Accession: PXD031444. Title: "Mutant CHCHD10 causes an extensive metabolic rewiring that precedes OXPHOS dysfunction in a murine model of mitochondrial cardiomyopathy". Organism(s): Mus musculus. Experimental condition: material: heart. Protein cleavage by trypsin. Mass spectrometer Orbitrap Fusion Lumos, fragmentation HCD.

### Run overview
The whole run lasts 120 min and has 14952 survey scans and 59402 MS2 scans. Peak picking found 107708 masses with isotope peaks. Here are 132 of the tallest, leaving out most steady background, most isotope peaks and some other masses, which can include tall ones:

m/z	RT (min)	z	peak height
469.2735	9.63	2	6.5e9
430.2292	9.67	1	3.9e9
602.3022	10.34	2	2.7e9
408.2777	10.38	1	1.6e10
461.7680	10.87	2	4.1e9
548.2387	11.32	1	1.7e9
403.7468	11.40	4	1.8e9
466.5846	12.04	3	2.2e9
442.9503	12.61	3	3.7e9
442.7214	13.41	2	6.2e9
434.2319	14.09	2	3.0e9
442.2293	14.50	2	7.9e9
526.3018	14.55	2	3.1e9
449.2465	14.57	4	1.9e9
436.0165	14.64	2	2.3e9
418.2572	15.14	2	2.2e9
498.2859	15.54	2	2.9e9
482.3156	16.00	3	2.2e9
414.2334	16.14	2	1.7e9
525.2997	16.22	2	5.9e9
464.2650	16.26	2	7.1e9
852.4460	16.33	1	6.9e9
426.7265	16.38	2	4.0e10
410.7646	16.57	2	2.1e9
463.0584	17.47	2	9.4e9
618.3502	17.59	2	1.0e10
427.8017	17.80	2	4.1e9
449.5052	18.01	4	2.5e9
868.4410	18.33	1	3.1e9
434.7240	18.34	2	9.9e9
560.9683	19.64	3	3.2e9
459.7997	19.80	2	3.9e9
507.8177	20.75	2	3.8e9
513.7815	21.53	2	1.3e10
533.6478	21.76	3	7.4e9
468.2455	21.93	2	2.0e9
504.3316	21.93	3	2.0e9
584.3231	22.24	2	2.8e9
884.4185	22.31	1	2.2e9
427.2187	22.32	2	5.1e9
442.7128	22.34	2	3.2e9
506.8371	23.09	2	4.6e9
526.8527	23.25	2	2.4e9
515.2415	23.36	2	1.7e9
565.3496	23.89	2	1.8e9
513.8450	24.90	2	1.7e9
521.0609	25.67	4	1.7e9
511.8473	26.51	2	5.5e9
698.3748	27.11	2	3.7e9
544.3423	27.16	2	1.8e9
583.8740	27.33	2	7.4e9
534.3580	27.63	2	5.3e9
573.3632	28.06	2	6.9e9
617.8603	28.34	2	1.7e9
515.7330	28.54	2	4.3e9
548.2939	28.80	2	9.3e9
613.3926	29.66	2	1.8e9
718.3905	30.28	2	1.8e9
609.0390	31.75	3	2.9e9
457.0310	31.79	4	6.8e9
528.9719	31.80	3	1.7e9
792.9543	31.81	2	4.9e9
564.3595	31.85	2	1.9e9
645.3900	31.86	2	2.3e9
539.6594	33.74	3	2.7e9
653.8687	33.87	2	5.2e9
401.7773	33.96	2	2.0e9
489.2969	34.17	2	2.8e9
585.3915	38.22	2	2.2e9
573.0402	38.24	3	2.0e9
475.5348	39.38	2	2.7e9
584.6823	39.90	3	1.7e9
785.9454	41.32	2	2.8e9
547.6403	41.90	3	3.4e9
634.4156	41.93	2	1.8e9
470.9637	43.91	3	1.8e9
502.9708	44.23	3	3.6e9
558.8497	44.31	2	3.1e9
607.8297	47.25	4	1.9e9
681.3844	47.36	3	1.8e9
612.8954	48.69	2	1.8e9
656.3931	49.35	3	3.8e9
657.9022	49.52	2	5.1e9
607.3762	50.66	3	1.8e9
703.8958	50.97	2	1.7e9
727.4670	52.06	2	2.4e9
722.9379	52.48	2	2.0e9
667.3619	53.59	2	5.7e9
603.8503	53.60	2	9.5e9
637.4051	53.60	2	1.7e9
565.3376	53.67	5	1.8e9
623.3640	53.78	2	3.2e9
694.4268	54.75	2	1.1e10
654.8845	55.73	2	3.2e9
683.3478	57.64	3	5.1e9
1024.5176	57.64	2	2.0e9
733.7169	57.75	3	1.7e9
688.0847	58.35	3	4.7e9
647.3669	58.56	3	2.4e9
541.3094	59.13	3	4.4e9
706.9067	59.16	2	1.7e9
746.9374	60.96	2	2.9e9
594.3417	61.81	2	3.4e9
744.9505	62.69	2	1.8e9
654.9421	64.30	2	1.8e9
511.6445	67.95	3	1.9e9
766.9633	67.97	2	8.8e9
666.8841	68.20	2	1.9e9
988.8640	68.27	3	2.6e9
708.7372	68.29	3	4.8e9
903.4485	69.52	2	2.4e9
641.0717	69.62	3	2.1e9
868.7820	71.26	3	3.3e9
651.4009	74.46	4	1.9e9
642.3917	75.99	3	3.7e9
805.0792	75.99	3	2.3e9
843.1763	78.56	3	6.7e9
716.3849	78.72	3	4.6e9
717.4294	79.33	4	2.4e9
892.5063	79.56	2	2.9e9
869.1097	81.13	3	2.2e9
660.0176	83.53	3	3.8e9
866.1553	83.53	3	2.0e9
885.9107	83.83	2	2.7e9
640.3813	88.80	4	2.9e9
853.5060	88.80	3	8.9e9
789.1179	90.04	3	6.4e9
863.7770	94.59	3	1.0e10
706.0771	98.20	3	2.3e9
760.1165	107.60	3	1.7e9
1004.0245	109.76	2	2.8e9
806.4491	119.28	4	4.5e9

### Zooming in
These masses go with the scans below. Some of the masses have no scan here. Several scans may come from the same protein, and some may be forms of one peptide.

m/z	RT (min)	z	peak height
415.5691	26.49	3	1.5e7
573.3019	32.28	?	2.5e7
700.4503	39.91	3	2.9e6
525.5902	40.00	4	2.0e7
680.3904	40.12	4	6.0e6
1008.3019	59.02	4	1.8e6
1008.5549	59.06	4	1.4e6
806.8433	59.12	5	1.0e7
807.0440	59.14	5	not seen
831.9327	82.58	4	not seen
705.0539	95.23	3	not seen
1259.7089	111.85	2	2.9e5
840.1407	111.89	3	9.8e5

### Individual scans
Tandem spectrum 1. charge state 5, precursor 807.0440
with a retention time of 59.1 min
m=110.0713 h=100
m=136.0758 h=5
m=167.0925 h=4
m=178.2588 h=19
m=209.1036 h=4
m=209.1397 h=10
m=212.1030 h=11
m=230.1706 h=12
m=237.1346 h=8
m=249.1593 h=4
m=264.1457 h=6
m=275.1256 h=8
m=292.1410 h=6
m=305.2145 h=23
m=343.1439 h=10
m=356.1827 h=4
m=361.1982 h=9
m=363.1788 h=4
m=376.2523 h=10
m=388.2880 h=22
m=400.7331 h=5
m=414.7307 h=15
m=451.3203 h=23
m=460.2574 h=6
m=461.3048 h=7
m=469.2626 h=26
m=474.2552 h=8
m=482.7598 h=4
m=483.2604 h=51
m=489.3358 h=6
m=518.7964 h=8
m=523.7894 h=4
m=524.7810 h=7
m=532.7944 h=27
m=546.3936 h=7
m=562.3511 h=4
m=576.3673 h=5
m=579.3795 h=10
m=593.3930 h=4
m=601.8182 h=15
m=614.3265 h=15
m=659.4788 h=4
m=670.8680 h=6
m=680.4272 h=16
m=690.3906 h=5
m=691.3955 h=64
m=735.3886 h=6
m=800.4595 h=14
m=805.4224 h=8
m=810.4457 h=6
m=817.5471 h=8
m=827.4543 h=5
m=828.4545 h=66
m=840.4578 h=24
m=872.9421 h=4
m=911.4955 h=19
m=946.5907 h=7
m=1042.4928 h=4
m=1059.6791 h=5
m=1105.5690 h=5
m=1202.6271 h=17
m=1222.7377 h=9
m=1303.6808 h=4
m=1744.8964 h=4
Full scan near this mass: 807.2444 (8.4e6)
Fragment assignments: y1 +K(tmtpro) at 451.3203 | y2 +Q at 579.3795 | y3 +T at 680.4272 | y4 +C(cam) at 840.4578 | y5 +A at 911.4955 | y6^2+ +H at 524.7810 | y7 +G at 1105.5690 | y8 +P at 1202.6271 | y8^2+ at 601.8182 | y9 +T at 1303.6808 | y13 at 1744.8964 | y13^2+ at 872.9421 | b1 +(tmtpro)-A at 376.2523 | b2 +L at 489.3358 | b3 +S at 576.3673 | b4 +D at 691.3955 | b5 +H at 828.4545 | b5^2+ at 414.7307 | b6^2+ +H at 483.2604 | b7^2+ +V at 532.7944 | b8^2+ +Y at 614.3265 | b9^2+ +L at 670.8680 | b10^2+ +E at 735.3886 | y2-NH3 at 562.3511 | b5-H2O at 810.4457 | b6-H2O^2+ at 474.2552 | b7-H2O^2+ at 523.7894 | b12-H2O^2+ at 805.4224 | a5 at 800.4595 | HA internal at 209.1036 | HV-CO internal at 209.1397 | PN internal at 212.1030 | HV internal at 237.1346 | HH internal at 275.1256 | PGH internal at 292.1410 | PNM internal at 343.1439 | PGHA internal at 363.1788 | LK(tmtpro) internal at 546.3936 | LLK(tmtpro) internal at 659.4788 | imm H at 110.0713 | imm Y at 136.0758 | tag ion at 305.2145
Best match: (tmtpro)-ALSDHHVYLEGTLLK(tmtpro)PNMVTPGHAC(cam)TQK(tmtpro) picked at isotope +1
Certainty: very strong
Source protein: Fructose-bisphosphate aldolase A (Aldoa, P05064)

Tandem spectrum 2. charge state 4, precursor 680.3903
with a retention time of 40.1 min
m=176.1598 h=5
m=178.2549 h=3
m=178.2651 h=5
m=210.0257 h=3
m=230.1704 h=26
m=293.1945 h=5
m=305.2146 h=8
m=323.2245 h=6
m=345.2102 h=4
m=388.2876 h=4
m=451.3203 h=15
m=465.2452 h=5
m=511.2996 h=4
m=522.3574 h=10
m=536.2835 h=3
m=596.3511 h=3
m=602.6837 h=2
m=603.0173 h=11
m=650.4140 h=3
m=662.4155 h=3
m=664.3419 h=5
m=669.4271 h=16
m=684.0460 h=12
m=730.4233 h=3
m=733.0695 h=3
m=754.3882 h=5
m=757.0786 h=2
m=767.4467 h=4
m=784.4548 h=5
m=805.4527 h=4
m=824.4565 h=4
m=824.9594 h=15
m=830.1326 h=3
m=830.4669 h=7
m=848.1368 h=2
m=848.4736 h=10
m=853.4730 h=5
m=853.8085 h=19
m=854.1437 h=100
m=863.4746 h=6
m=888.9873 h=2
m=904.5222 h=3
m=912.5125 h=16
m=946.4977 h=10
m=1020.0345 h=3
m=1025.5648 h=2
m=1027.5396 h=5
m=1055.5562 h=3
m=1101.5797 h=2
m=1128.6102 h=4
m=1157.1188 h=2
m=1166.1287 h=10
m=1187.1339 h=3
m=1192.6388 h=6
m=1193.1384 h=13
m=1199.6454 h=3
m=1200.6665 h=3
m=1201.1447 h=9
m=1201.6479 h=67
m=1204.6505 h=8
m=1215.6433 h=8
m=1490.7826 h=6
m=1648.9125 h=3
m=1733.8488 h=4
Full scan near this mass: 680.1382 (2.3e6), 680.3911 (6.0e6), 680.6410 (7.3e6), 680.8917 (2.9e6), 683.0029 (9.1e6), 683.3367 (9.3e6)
Fragment assignments: y1 +K(tmtpro) at 451.3203 | y2 +A at 522.3574 | y3 +F at 669.4271 | y4 +D at 784.4548 | y6 +GA at 912.5125 | y7 +D at 1027.5396 | y8^2+ +K(tmtpro) at 730.4233 | b1 +(tmtpro)-C(cam) at 465.2452 | b2 +A at 536.2835 | b3 +Q at 664.3419 | b7^3+ at 603.0173 | b10^2+ +GAD at 1025.5648 | b10^3+ at 684.0460 | b11^3+ +F at 733.0695 | tag ion at 305.2146
Best match: (tmtpro)-C(cam)AQYK(tmtpro)K(tmtpro)DGADFAK(tmtpro)
Certainty: very strong
Source protein: Fructose-bisphosphate aldolase A (Aldoa, P05064) (or a close relative)

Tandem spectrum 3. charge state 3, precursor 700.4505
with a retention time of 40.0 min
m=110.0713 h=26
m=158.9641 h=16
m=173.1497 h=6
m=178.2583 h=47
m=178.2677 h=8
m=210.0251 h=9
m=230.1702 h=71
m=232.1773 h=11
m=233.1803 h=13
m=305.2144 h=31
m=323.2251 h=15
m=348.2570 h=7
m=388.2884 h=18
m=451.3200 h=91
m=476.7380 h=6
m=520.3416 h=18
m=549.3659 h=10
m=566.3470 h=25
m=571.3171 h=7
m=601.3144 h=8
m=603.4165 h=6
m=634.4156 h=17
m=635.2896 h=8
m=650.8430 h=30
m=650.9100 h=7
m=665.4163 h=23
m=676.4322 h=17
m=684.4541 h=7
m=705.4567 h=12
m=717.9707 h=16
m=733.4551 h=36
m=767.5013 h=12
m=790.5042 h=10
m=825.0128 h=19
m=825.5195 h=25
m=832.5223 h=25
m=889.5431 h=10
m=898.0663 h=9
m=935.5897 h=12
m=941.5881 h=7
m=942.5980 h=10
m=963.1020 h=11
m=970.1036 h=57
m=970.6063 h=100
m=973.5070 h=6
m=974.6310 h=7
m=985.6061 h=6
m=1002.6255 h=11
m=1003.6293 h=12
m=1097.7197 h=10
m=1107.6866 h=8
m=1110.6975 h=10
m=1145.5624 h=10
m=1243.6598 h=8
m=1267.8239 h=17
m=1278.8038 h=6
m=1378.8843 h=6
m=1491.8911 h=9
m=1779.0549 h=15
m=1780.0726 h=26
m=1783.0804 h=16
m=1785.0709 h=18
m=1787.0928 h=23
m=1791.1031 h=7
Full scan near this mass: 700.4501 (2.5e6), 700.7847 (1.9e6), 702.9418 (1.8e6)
Fragment assignments: y1 +K(tmtpro) at 451.3200 | y2 +D at 566.3470 | y3 +V at 665.4163 | y4 +K(tmtpro) at 1097.7197 | y4^2+ at 549.3659 | y6 +GI at 1267.8239 | y6^2+ at 634.4156 | y10^2+ at 790.5042 | b2 +SK(tmtpro) at 520.3416 | b5 +GGV at 733.4551 | b6 +V at 832.5223 | b7 +G at 889.5431 | b8 +I at 1002.6255 | b9^2+ +K(tmtpro) at 717.9707 | b10^2+ +V at 767.5013 | b11^2+ +D at 825.0128 | b8-NH3 at 985.6061 | a5 at 705.4567 | a8 at 974.6310 | GIK(tmtpro) internal at 603.4165 | tag ion at 305.2144 | b11^2+ iso1 at 825.5195 | b8 iso1 at 1003.6293
Best match: SK(tmtpro)GGVVGIK(tmtpro)VDK(tmtpro)
Certainty: very strong
Source protein: Fructose-bisphosphate aldolase A (Aldoa, P05064)

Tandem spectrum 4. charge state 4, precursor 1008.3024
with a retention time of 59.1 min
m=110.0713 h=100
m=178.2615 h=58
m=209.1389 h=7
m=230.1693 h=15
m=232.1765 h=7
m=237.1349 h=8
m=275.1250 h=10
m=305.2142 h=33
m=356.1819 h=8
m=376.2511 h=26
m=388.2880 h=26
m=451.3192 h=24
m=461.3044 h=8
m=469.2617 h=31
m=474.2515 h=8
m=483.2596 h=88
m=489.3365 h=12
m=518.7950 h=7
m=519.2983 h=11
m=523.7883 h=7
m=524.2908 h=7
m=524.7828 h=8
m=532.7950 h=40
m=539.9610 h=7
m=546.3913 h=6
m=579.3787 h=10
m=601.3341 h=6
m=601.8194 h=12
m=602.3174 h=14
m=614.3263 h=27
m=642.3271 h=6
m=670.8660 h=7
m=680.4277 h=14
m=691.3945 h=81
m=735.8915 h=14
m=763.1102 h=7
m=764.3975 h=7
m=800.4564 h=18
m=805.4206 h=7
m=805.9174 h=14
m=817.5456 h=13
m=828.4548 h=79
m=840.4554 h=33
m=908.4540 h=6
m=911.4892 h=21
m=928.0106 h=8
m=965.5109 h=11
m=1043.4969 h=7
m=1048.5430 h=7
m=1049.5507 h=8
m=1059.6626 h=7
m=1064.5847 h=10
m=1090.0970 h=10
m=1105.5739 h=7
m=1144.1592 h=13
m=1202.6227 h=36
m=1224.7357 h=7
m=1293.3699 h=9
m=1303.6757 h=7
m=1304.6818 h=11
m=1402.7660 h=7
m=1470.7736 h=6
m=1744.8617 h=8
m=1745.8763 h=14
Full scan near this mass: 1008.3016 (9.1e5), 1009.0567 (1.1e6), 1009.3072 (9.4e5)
Fragment assignments: y1 +K(tmtpro) at 451.3192 | y2 +Q at 579.3787 | y3 +T at 680.4277 | y4 +C(cam) at 840.4554 | y5 +A at 911.4892 | y6 +H at 1048.5430 | y6^2+ at 524.7828 | y7 +G at 1105.5739 | y8 +P at 1202.6227 | y8^2+ at 601.8194 | y9 +T at 1303.6757 | y13 at 1744.8617 | b1 +(tmtpro)-A at 376.2511 | b2 +L at 489.3365 | b4 +SD at 691.3945 | b5 +H at 828.4548 | b6 +H at 965.5109 | b6^2+ at 483.2596 | b7 +V at 1064.5847 | b7^2+ at 532.7950 | b8^2+ +Y at 614.3263 | b9^2+ +L at 670.8660 | b6-H2O^2+ at 474.2515 | b7-H2O^2+ at 523.7883 | b12-H2O^2+ at 805.4206 | a5 at 800.4564 | HV-CO internal at 209.1389 | HV internal at 237.1349 | HH internal at 275.1250 | LK(tmtpro) internal at 546.3913 | imm H at 110.0713 | tag ion at 305.2142 | b7-H2O^2+ iso1 at 524.2908 | y8^2+ iso1 at 602.3174 | y6 iso1 at 1049.5507 | y9 iso1 at 1304.6818 | y13 iso1 at 1745.8763
Best match: (tmtpro)-ALSDHHVYLEGTLLK(tmtpro)PNMVTPGHAC(cam)TQK(tmtpro)
Certainty: very strong
Source protein: Fructose-bisphosphate aldolase A (Aldoa, P05064)

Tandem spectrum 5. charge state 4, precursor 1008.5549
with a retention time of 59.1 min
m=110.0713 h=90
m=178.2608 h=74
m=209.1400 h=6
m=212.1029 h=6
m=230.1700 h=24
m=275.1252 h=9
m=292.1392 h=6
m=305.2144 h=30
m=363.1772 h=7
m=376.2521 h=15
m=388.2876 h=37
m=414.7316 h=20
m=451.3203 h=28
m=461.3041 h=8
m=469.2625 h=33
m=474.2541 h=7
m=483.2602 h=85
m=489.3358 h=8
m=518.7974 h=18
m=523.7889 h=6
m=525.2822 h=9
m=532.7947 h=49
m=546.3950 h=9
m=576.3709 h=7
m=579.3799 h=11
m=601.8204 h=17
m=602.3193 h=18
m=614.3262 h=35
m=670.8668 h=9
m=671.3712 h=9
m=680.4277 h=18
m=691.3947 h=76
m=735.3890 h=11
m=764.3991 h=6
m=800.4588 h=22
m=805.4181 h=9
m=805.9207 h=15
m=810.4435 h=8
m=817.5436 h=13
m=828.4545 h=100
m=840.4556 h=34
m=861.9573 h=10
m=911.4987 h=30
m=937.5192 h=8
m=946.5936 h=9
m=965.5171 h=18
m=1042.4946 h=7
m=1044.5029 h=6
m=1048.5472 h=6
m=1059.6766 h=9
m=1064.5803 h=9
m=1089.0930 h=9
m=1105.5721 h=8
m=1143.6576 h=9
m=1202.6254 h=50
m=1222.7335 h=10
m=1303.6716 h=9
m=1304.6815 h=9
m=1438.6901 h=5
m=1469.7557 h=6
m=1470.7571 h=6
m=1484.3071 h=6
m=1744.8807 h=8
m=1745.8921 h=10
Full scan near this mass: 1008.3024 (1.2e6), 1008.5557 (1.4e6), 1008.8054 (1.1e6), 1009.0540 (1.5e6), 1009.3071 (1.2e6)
Fragment assignments: y1 +K(tmtpro) at 451.3203 | y2 +Q at 579.3799 | y3 +T at 680.4277 | y4 +C(cam) at 840.4556 | y5 +A at 911.4987 | y6 +H at 1048.5472 | y7 +G at 1105.5721 | y8 +P at 1202.6254 | y8^2+ at 601.8204 | y9 +T at 1303.6716 | y13 at 1744.8807 | y14^2+ +K(tmtpro) at 1089.0930 | b1 +(tmtpro)-A at 376.2521 | b2 +L at 489.3358 | b3 +S at 576.3709 | b4 +D at 691.3947 | b5 +H at 828.4545 | b5^2+ at 414.7316 | b6 +H at 965.5171 | b6^2+ at 483.2602 | b7 +V at 1064.5803 | b7^2+ at 532.7947 | b8^2+ +Y at 614.3262 | b9^2+ +L at 670.8668 | b10 +E at 1469.7557 | b10^2+ at 735.3890 | b15^2+ at 1143.6576 | b5-H2O at 810.4435 | b6-H2O^2+ at 474.2541 | b7-H2O^2+ at 523.7889 | b12-H2O^2+ at 805.4181 | b13-H2O^2+ at 861.9573 | a5 at 800.4588 | a6 at 937.5192 | PN internal at 212.1029 | HH internal at 275.1252 | PGH internal at 292.1392 | PGHA internal at 363.1772 | LK(tmtpro) internal at 546.3950 | imm H at 110.0713 | tag ion at 305.2144 | y8^2+ iso1 at 602.3193 | b9^2+ iso1 at 671.3712 | b12-H2O^2+ iso1 at 805.9207 | y9 iso1 at 1304.6815 | b10 iso1 at 1470.7571 | y13 iso1 at 1745.8921
Best match: (tmtpro)-ALSDHHVYLEGTLLK(tmtpro)PNMVTPGHAC(cam)TQK(tmtpro) picked at isotope +1
Certainty: very strong
Source protein: Fructose-bisphosphate aldolase A (Aldoa, P05064)

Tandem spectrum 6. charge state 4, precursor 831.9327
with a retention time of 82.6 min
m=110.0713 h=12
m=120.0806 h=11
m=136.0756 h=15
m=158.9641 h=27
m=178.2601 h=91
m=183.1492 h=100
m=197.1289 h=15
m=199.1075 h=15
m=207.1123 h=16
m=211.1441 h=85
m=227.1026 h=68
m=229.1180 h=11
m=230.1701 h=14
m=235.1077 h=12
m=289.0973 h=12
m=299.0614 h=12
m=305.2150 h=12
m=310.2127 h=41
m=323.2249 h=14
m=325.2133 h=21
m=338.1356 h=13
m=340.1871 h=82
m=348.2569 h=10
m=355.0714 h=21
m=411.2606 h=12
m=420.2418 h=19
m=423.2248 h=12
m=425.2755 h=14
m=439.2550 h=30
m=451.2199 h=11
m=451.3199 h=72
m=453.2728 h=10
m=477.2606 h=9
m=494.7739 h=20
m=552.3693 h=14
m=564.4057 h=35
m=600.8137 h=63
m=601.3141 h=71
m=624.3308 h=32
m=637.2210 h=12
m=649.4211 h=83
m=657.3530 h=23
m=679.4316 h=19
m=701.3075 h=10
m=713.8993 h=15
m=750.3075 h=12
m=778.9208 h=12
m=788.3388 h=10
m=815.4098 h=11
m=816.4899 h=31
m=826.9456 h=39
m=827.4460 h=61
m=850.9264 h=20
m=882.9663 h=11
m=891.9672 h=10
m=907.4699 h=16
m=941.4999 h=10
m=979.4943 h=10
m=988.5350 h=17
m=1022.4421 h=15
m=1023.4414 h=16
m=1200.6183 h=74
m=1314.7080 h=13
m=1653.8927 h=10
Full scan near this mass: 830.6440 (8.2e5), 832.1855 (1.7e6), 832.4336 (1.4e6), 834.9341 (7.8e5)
Fragment assignments: y1 +K(tmtpro) at 451.3199 | y2 +L at 564.4057 | y3 +D at 679.4316 | y4 +H at 816.4899 | y6 +GD at 988.5350 | y6^2+ at 494.7739 | y8 +PD at 1200.6183 | y8^2+ at 600.8137 | y9^2+ +L at 657.3530 | y10^2+ +I at 713.8993 | y12^2+ +PE at 826.9456 | b2 +YA at 235.1077 | b9 at 1022.4421 | a2 at 207.1123 | IVP internal at 310.2127 | PEI internal at 340.1871 | PIVE internal at 439.2550 | PEIL internal at 453.2728 | PDGDHD internal at 637.2210 | imm H at 110.0713 | imm Y at 136.0756 | tag ion at 305.2150 | y8^2+ iso1 at 601.3141 | y12^2+ iso1 at 827.4460 | b9 iso1 at 1023.4414
Best match: YASIC(cam)QQNGIVPIVEPEILPDGDHDLK(tmtpro)
Certainty: strong
Source protein: Fructose-bisphosphate aldolase A (Aldoa, P05064) (or a close relative)

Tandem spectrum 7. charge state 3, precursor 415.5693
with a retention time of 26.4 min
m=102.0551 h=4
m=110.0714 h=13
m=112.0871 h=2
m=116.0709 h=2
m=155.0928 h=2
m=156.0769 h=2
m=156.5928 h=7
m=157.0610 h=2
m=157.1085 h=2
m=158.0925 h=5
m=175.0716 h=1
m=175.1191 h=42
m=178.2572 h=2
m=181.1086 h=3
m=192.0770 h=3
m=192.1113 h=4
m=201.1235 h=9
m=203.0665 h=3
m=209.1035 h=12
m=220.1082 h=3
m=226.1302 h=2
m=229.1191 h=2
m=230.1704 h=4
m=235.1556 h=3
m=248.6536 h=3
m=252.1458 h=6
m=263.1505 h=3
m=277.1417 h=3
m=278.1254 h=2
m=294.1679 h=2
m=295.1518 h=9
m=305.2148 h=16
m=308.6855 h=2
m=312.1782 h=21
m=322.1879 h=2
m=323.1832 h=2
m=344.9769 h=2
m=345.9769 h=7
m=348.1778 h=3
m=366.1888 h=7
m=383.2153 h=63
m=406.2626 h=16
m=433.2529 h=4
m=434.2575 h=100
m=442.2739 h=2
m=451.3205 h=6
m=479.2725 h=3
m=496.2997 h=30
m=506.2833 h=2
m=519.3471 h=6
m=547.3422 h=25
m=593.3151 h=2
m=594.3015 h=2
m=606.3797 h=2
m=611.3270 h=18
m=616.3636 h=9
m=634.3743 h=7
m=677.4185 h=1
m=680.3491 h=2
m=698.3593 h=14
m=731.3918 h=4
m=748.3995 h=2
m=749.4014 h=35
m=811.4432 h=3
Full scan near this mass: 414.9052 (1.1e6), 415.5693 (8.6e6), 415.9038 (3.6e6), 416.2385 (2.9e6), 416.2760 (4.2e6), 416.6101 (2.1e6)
Fragment assignments: y1 +R at 175.1191 | y2 +H at 312.1782 | y2^2+ at 156.5928 | y3 +A at 383.2153 | y3^2+ at 192.1113 | y4 +I at 496.2997 | y4^2+ at 248.6536 | y5 +D at 611.3270 | y6 +S at 698.3593 | y7 +L at 811.4432 | b1 +(tmtpro)-E at 434.2575 | b2 +L at 547.3422 | b3 +S at 634.3743 | b4 +D at 749.4014 | y1-H2O at 157.1085 | y1-NH3 at 158.0925 | y2-H2O at 294.1679 | y2-NH3 at 295.1518 | y3-NH3 at 366.1888 | y4-NH3 at 479.2725 | y5-H2O at 593.3151 | y5-NH3 at 594.3015 | y6-H2O at 680.3491 | b3-H2O at 616.3636 | b4-H2O at 731.3918 | a1 at 406.2626 | a2 at 519.3471 | a3 at 606.3797 | SD-CO internal at 175.0716 | AH-CO internal at 181.1086 | LS internal at 201.1235 | SD internal at 203.0665 | AH internal at 209.1035 | DI internal at 229.1191 | IAH internal at 322.1879 | imm E at 102.0551 | imm H at 110.0714 | imm R-NH3 at 112.0871 | tag ion at 305.2148
Best match: (tmtpro)-ELSDIAHR
Certainty: very strong
Source protein: Fructose-bisphosphate aldolase A (Aldoa, P05064)

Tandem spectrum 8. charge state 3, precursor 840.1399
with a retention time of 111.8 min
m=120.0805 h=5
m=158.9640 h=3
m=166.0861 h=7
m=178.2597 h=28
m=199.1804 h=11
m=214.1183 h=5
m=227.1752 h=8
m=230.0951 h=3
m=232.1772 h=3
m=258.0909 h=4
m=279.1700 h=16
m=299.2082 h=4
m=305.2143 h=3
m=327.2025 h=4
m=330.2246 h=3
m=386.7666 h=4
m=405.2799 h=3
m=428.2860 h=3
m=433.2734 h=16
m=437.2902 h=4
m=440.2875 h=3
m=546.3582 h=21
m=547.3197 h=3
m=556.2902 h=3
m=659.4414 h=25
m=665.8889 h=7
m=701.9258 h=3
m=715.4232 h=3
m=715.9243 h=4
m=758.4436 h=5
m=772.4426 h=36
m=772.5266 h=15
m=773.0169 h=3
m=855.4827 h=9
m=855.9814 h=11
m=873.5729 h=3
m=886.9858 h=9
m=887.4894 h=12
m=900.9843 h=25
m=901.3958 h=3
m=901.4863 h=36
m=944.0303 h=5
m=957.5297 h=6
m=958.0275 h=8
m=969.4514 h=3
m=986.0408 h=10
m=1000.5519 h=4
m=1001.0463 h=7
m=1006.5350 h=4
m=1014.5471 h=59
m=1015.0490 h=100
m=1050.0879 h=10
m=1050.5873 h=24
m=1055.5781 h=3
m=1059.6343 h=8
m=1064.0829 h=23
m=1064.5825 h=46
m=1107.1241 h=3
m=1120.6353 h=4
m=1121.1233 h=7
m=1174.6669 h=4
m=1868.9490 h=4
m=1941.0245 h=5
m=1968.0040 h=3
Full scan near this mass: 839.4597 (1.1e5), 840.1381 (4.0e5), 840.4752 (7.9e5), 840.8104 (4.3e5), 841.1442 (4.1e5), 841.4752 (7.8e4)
Fragment assignments: y1 +F at 166.0861 | y2 +L at 279.1700 | b1 +(tmtpro)-Q at 433.2734 | b2 +L at 546.3582 | b3 +L at 659.4414 | b4 +L at 772.5266 | b5 +T at 873.5729 | b7 +AD at 1059.6343 | b8 +D at 1174.6669 | b9^2+ +R at 665.8889 | b10^2+ +V at 715.4232 | b11^2+ +N at 772.4426 | b13^2+ +PC(cam) at 900.9843 | b14^2+ +I at 957.5297 | b15^2+ +G at 986.0408 | b16^2+ +G at 1014.5471 | b17^2+ +V at 1064.0829 | b17-NH3^2+ at 1055.5781 | a1 at 405.2799 | LL-CO internal at 199.1804 | VN internal at 214.1183 | LL internal at 227.1752 | PC(cam)-CO internal at 230.0951 | PC(cam) internal at 258.0909 | IGGV internal at 327.2025 | imm F at 120.0805 | tag ion at 305.2143 | b10^2+ iso1 at 715.9243 | b13^2+ iso1 at 901.4863 | b14^2+ iso1 at 958.0275 | b16^2+ iso1 at 1015.0490 | b17^2+ iso1 at 1064.5825
Best match: (tmtpro)-QLLLTADDRVNPC(cam)IGGVILF
Certainty: very strong
Source protein: Fructose-bisphosphate aldolase A (Aldoa, P05064)

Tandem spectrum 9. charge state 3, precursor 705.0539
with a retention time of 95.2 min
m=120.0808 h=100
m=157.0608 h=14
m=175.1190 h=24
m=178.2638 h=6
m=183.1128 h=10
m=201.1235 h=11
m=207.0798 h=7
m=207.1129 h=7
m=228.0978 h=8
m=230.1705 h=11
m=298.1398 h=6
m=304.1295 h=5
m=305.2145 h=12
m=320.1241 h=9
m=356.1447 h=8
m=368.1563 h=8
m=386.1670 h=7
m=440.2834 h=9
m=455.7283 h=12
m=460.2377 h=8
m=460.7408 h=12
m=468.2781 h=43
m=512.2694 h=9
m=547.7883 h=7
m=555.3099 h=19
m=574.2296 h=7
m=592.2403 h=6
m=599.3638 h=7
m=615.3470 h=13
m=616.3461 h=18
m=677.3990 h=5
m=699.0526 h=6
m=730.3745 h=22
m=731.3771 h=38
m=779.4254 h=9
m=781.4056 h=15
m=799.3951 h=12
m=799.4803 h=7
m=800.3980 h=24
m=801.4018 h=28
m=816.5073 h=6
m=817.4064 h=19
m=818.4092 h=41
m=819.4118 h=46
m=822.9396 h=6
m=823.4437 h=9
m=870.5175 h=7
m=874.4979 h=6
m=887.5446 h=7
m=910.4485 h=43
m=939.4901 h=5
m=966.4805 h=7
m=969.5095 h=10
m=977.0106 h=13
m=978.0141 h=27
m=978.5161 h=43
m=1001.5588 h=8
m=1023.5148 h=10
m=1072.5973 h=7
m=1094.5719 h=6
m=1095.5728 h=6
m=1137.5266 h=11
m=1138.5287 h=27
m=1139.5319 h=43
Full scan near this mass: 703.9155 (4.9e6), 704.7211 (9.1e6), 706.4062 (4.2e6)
Fragment assignments: y1 +R at 175.1190 | y7 at 816.5073 | y8 +A at 887.5446 | y14^2+ at 779.4254 | y15^2+ +S at 822.9396 | b1 +(tmtpro)-Y at 468.2781 | b2 +S at 555.3099 | b4 +PE at 781.4056 | b5 +E at 910.4485 | b7 +IA at 1094.5719 | y5-NH3 at 599.3638 | y7-NH3 at 799.4803 | y8-NH3 at 870.5175 | y9-NH3 at 1001.5588 | y10-NH3 at 1072.5973 | a1 at 440.2834 | PEE internal at 356.1447 | tag ion at 305.2145 | y15^2+ iso1 at 823.4437 | b7 iso1 at 1095.5728
Best match: (tmtpro)-YSPEEIAMATVTALRR picked at isotope +1
Certainty: strong
Source protein: Fructose-bisphosphate aldolase C (Aldoc, P05063)

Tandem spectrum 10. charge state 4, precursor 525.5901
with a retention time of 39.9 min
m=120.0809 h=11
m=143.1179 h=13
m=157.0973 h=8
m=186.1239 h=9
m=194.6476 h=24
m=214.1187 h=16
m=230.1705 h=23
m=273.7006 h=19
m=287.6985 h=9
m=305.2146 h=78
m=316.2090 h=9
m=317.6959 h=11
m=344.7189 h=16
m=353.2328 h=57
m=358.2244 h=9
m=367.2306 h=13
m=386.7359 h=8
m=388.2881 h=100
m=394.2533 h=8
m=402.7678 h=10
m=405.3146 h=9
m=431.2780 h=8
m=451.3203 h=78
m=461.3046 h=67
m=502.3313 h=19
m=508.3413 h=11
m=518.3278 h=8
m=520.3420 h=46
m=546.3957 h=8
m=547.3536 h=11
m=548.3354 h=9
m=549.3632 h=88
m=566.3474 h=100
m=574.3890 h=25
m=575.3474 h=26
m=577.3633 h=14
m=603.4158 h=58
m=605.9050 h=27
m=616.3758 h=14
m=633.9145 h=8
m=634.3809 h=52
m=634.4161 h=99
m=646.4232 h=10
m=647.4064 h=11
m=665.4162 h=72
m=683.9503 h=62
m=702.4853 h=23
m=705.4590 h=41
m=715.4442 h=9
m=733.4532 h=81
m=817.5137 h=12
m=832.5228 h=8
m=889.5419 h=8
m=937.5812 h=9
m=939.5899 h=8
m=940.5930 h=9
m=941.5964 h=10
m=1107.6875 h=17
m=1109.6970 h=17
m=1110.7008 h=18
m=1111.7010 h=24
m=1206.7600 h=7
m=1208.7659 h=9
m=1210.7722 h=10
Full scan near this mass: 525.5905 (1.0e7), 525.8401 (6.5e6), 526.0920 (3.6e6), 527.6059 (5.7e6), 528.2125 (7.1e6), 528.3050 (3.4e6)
Same neutral mass as scan 3, at another charge and at about the same time. Shared peaks include scan 3's b5, b6, b7, y1, y2, y3, y4^2+ and y6^2+.
Fragment assignments: y1 +K(tmtpro) at 451.3203 | y2 +D at 566.3474 | y3 +V at 665.4162 | y4^2+ +K(tmtpro) at 549.3632 | y5^2+ +I at 605.9050 | y6^2+ +G at 634.4161 | y7^2+ +V at 683.9503 | b2 +SK(tmtpro) at 520.3420 | b3 +G at 577.3633 | b4 +G at 634.3809 | b4^2+ at 317.6959 | b5 +V at 733.4532 | b5^2+ at 367.2306 | b6 +V at 832.5228 | b7 +G at 889.5419 | y2-H2O at 548.3354 | y3-H2O at 647.4064 | b2-H2O at 502.3313 | b4-H2O at 616.3758 | b5-H2O at 715.4442 | b5-H2O^2+ at 358.2244 | a5 at 705.4590 | GV internal at 157.0973 | GGV internal at 214.1187 | IK(tmtpro) internal at 546.3957 | K(tmtpro)GG internal at 547.3536 | GIK(tmtpro) internal at 603.4158 | K(tmtpro)GGV internal at 646.4232 | VGIK(tmtpro) internal at 702.4853 | tag ion at 305.2146
Best match: SK(tmtpro)GGVVGIK(tmtpro)VDK(tmtpro)
Certainty: very strong
Source protein: Fructose-bisphosphate aldolase A (Aldoa, P05064)

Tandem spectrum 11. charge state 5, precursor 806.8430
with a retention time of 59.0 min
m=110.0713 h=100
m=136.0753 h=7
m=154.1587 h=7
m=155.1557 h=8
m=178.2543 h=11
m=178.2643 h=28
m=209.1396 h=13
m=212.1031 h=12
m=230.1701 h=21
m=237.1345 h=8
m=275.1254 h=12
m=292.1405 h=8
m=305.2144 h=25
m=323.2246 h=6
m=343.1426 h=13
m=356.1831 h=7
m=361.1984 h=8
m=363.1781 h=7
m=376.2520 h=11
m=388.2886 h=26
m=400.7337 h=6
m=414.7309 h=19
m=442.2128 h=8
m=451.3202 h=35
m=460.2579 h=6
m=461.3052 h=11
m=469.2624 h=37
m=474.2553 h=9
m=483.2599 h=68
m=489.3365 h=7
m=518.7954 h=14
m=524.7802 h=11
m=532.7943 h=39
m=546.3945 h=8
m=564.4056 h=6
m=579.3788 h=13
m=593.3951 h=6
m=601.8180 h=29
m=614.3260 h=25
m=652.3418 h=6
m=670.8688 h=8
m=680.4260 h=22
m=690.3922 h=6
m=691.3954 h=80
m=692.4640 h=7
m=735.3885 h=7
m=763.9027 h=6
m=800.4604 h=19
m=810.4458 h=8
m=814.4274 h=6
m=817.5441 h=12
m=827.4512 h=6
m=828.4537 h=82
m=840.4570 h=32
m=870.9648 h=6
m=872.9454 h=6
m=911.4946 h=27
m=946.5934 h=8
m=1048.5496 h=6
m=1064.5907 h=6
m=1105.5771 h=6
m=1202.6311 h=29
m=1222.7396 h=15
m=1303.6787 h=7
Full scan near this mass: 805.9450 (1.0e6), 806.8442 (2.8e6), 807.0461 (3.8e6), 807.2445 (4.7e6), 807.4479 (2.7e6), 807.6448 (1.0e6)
The same neutral mass as scan 4, at another charge and at about the same time. Recurring here: that scan's y4, y5, y6, y6^2+, y7, y8, y8^2+ and y9.
Fragment assignments: y1 +K(tmtpro) at 451.3202 | y2 +Q at 579.3788 | y3 +T at 680.4260 | y4 +C(cam) at 840.4570 | y5 +A at 911.4946 | y6 +H at 1048.5496 | y6^2+ at 524.7802 | y7 +G at 1105.5771 | y8 +P at 1202.6311 | y8^2+ at 601.8180 | y9 +T at 1303.6787 | y9^2+ at 652.3418 | y13^2+ at 872.9454 | b1 +(tmtpro)-A at 376.2520 | b2 +L at 489.3365 | b4 +SD at 691.3954 | b5 +H at 828.4537 | b5^2+ at 414.7309 | b6^2+ +H at 483.2599 | b7 +V at 1064.5907 | b7^2+ at 532.7943 | b8^2+ +Y at 614.3260 | b9^2+ +L at 670.8688 | b10^2+ +E at 735.3885 | b11^2+ +G at 763.9027 | b12^2+ +T at 814.4274 | b13^2+ +L at 870.9648 | b5-H2O at 810.4458 | b6-H2O^2+ at 474.2553 | a5 at 800.4604 | HV-CO internal at 209.1396 | PN internal at 212.1031 | HV internal at 237.1345 | HH internal at 275.1254 | PGH internal at 292.1405 | PNM internal at 343.1426 | PGHA internal at 363.1781 | PNMV internal at 442.2128 | LK(tmtpro) internal at 546.3945 | imm H at 110.0713 | imm Y at 136.0753 | tag ion at 305.2144
Best match: (tmtpro)-ALSDHHVYLEGTLLK(tmtpro)PNMVTPGHAC(cam)TQK(tmtpro)
Certainty: very strong
Source protein: Fructose-bisphosphate aldolase A (Aldoa, P05064)

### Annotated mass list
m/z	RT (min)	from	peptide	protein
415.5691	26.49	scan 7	(tmtpro)-ELSDIAHR	Aldoa
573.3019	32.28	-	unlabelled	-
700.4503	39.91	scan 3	SK(tmtpro)GGVVGIK(tmtpro)VDK(tmtpro)	Aldoa
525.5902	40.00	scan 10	SK(tmtpro)GGVVGIK(tmtpro)VDK(tmtpro)	Aldoa
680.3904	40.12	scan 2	(tmtpro)-C(cam)AQYK(tmtpro)K(tmtpro)DGADFAK(tmtpro)	Aldoa (or a close relative)
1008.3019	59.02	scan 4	(tmtpro)-ALSDHHVYLEGTLLK(tmtpro)PNMVTPGHAC(cam)TQK(tmtpro)	Aldoa
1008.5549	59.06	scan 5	(tmtpro)-ALSDHHVYLEGTLLK(tmtpro)PNMVTPGHAC(cam)TQK(tmtpro) picked at isotope +1	Aldoa
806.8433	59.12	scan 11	(tmtpro)-ALSDHHVYLEGTLLK(tmtpro)PNMVTPGHAC(cam)TQK(tmtpro)	Aldoa
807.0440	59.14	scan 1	(tmtpro)-ALSDHHVYLEGTLLK(tmtpro)PNMVTPGHAC(cam)TQK(tmtpro) picked at isotope +1	Aldoa
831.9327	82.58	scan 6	YASIC(cam)QQNGIVPIVEPEILPDGDHDLK(tmtpro)	Aldoa (or a close relative)
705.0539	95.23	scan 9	(tmtpro)-YSPEEIAMATVTALRR picked at isotope +1	Aldoc
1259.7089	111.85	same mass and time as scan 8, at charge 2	(tmtpro)-QLLLTADDRVNPC(cam)IGGVILF	Aldoa
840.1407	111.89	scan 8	(tmtpro)-QLLLTADDRVNPC(cam)IGGVILF	Aldoa

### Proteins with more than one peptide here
- Scans 1, 2, 3, 4, 5, 6, 7, 8, 10 and 11: 6 peptides of Fructose-bisphosphate aldolase A (Aldoa, P05064). These scans cover residues 15-22, 61-80, 100-111, 135-147, 174-200 and 216-243 of its 364 residues. 2 of the peptides could also come from a close relative.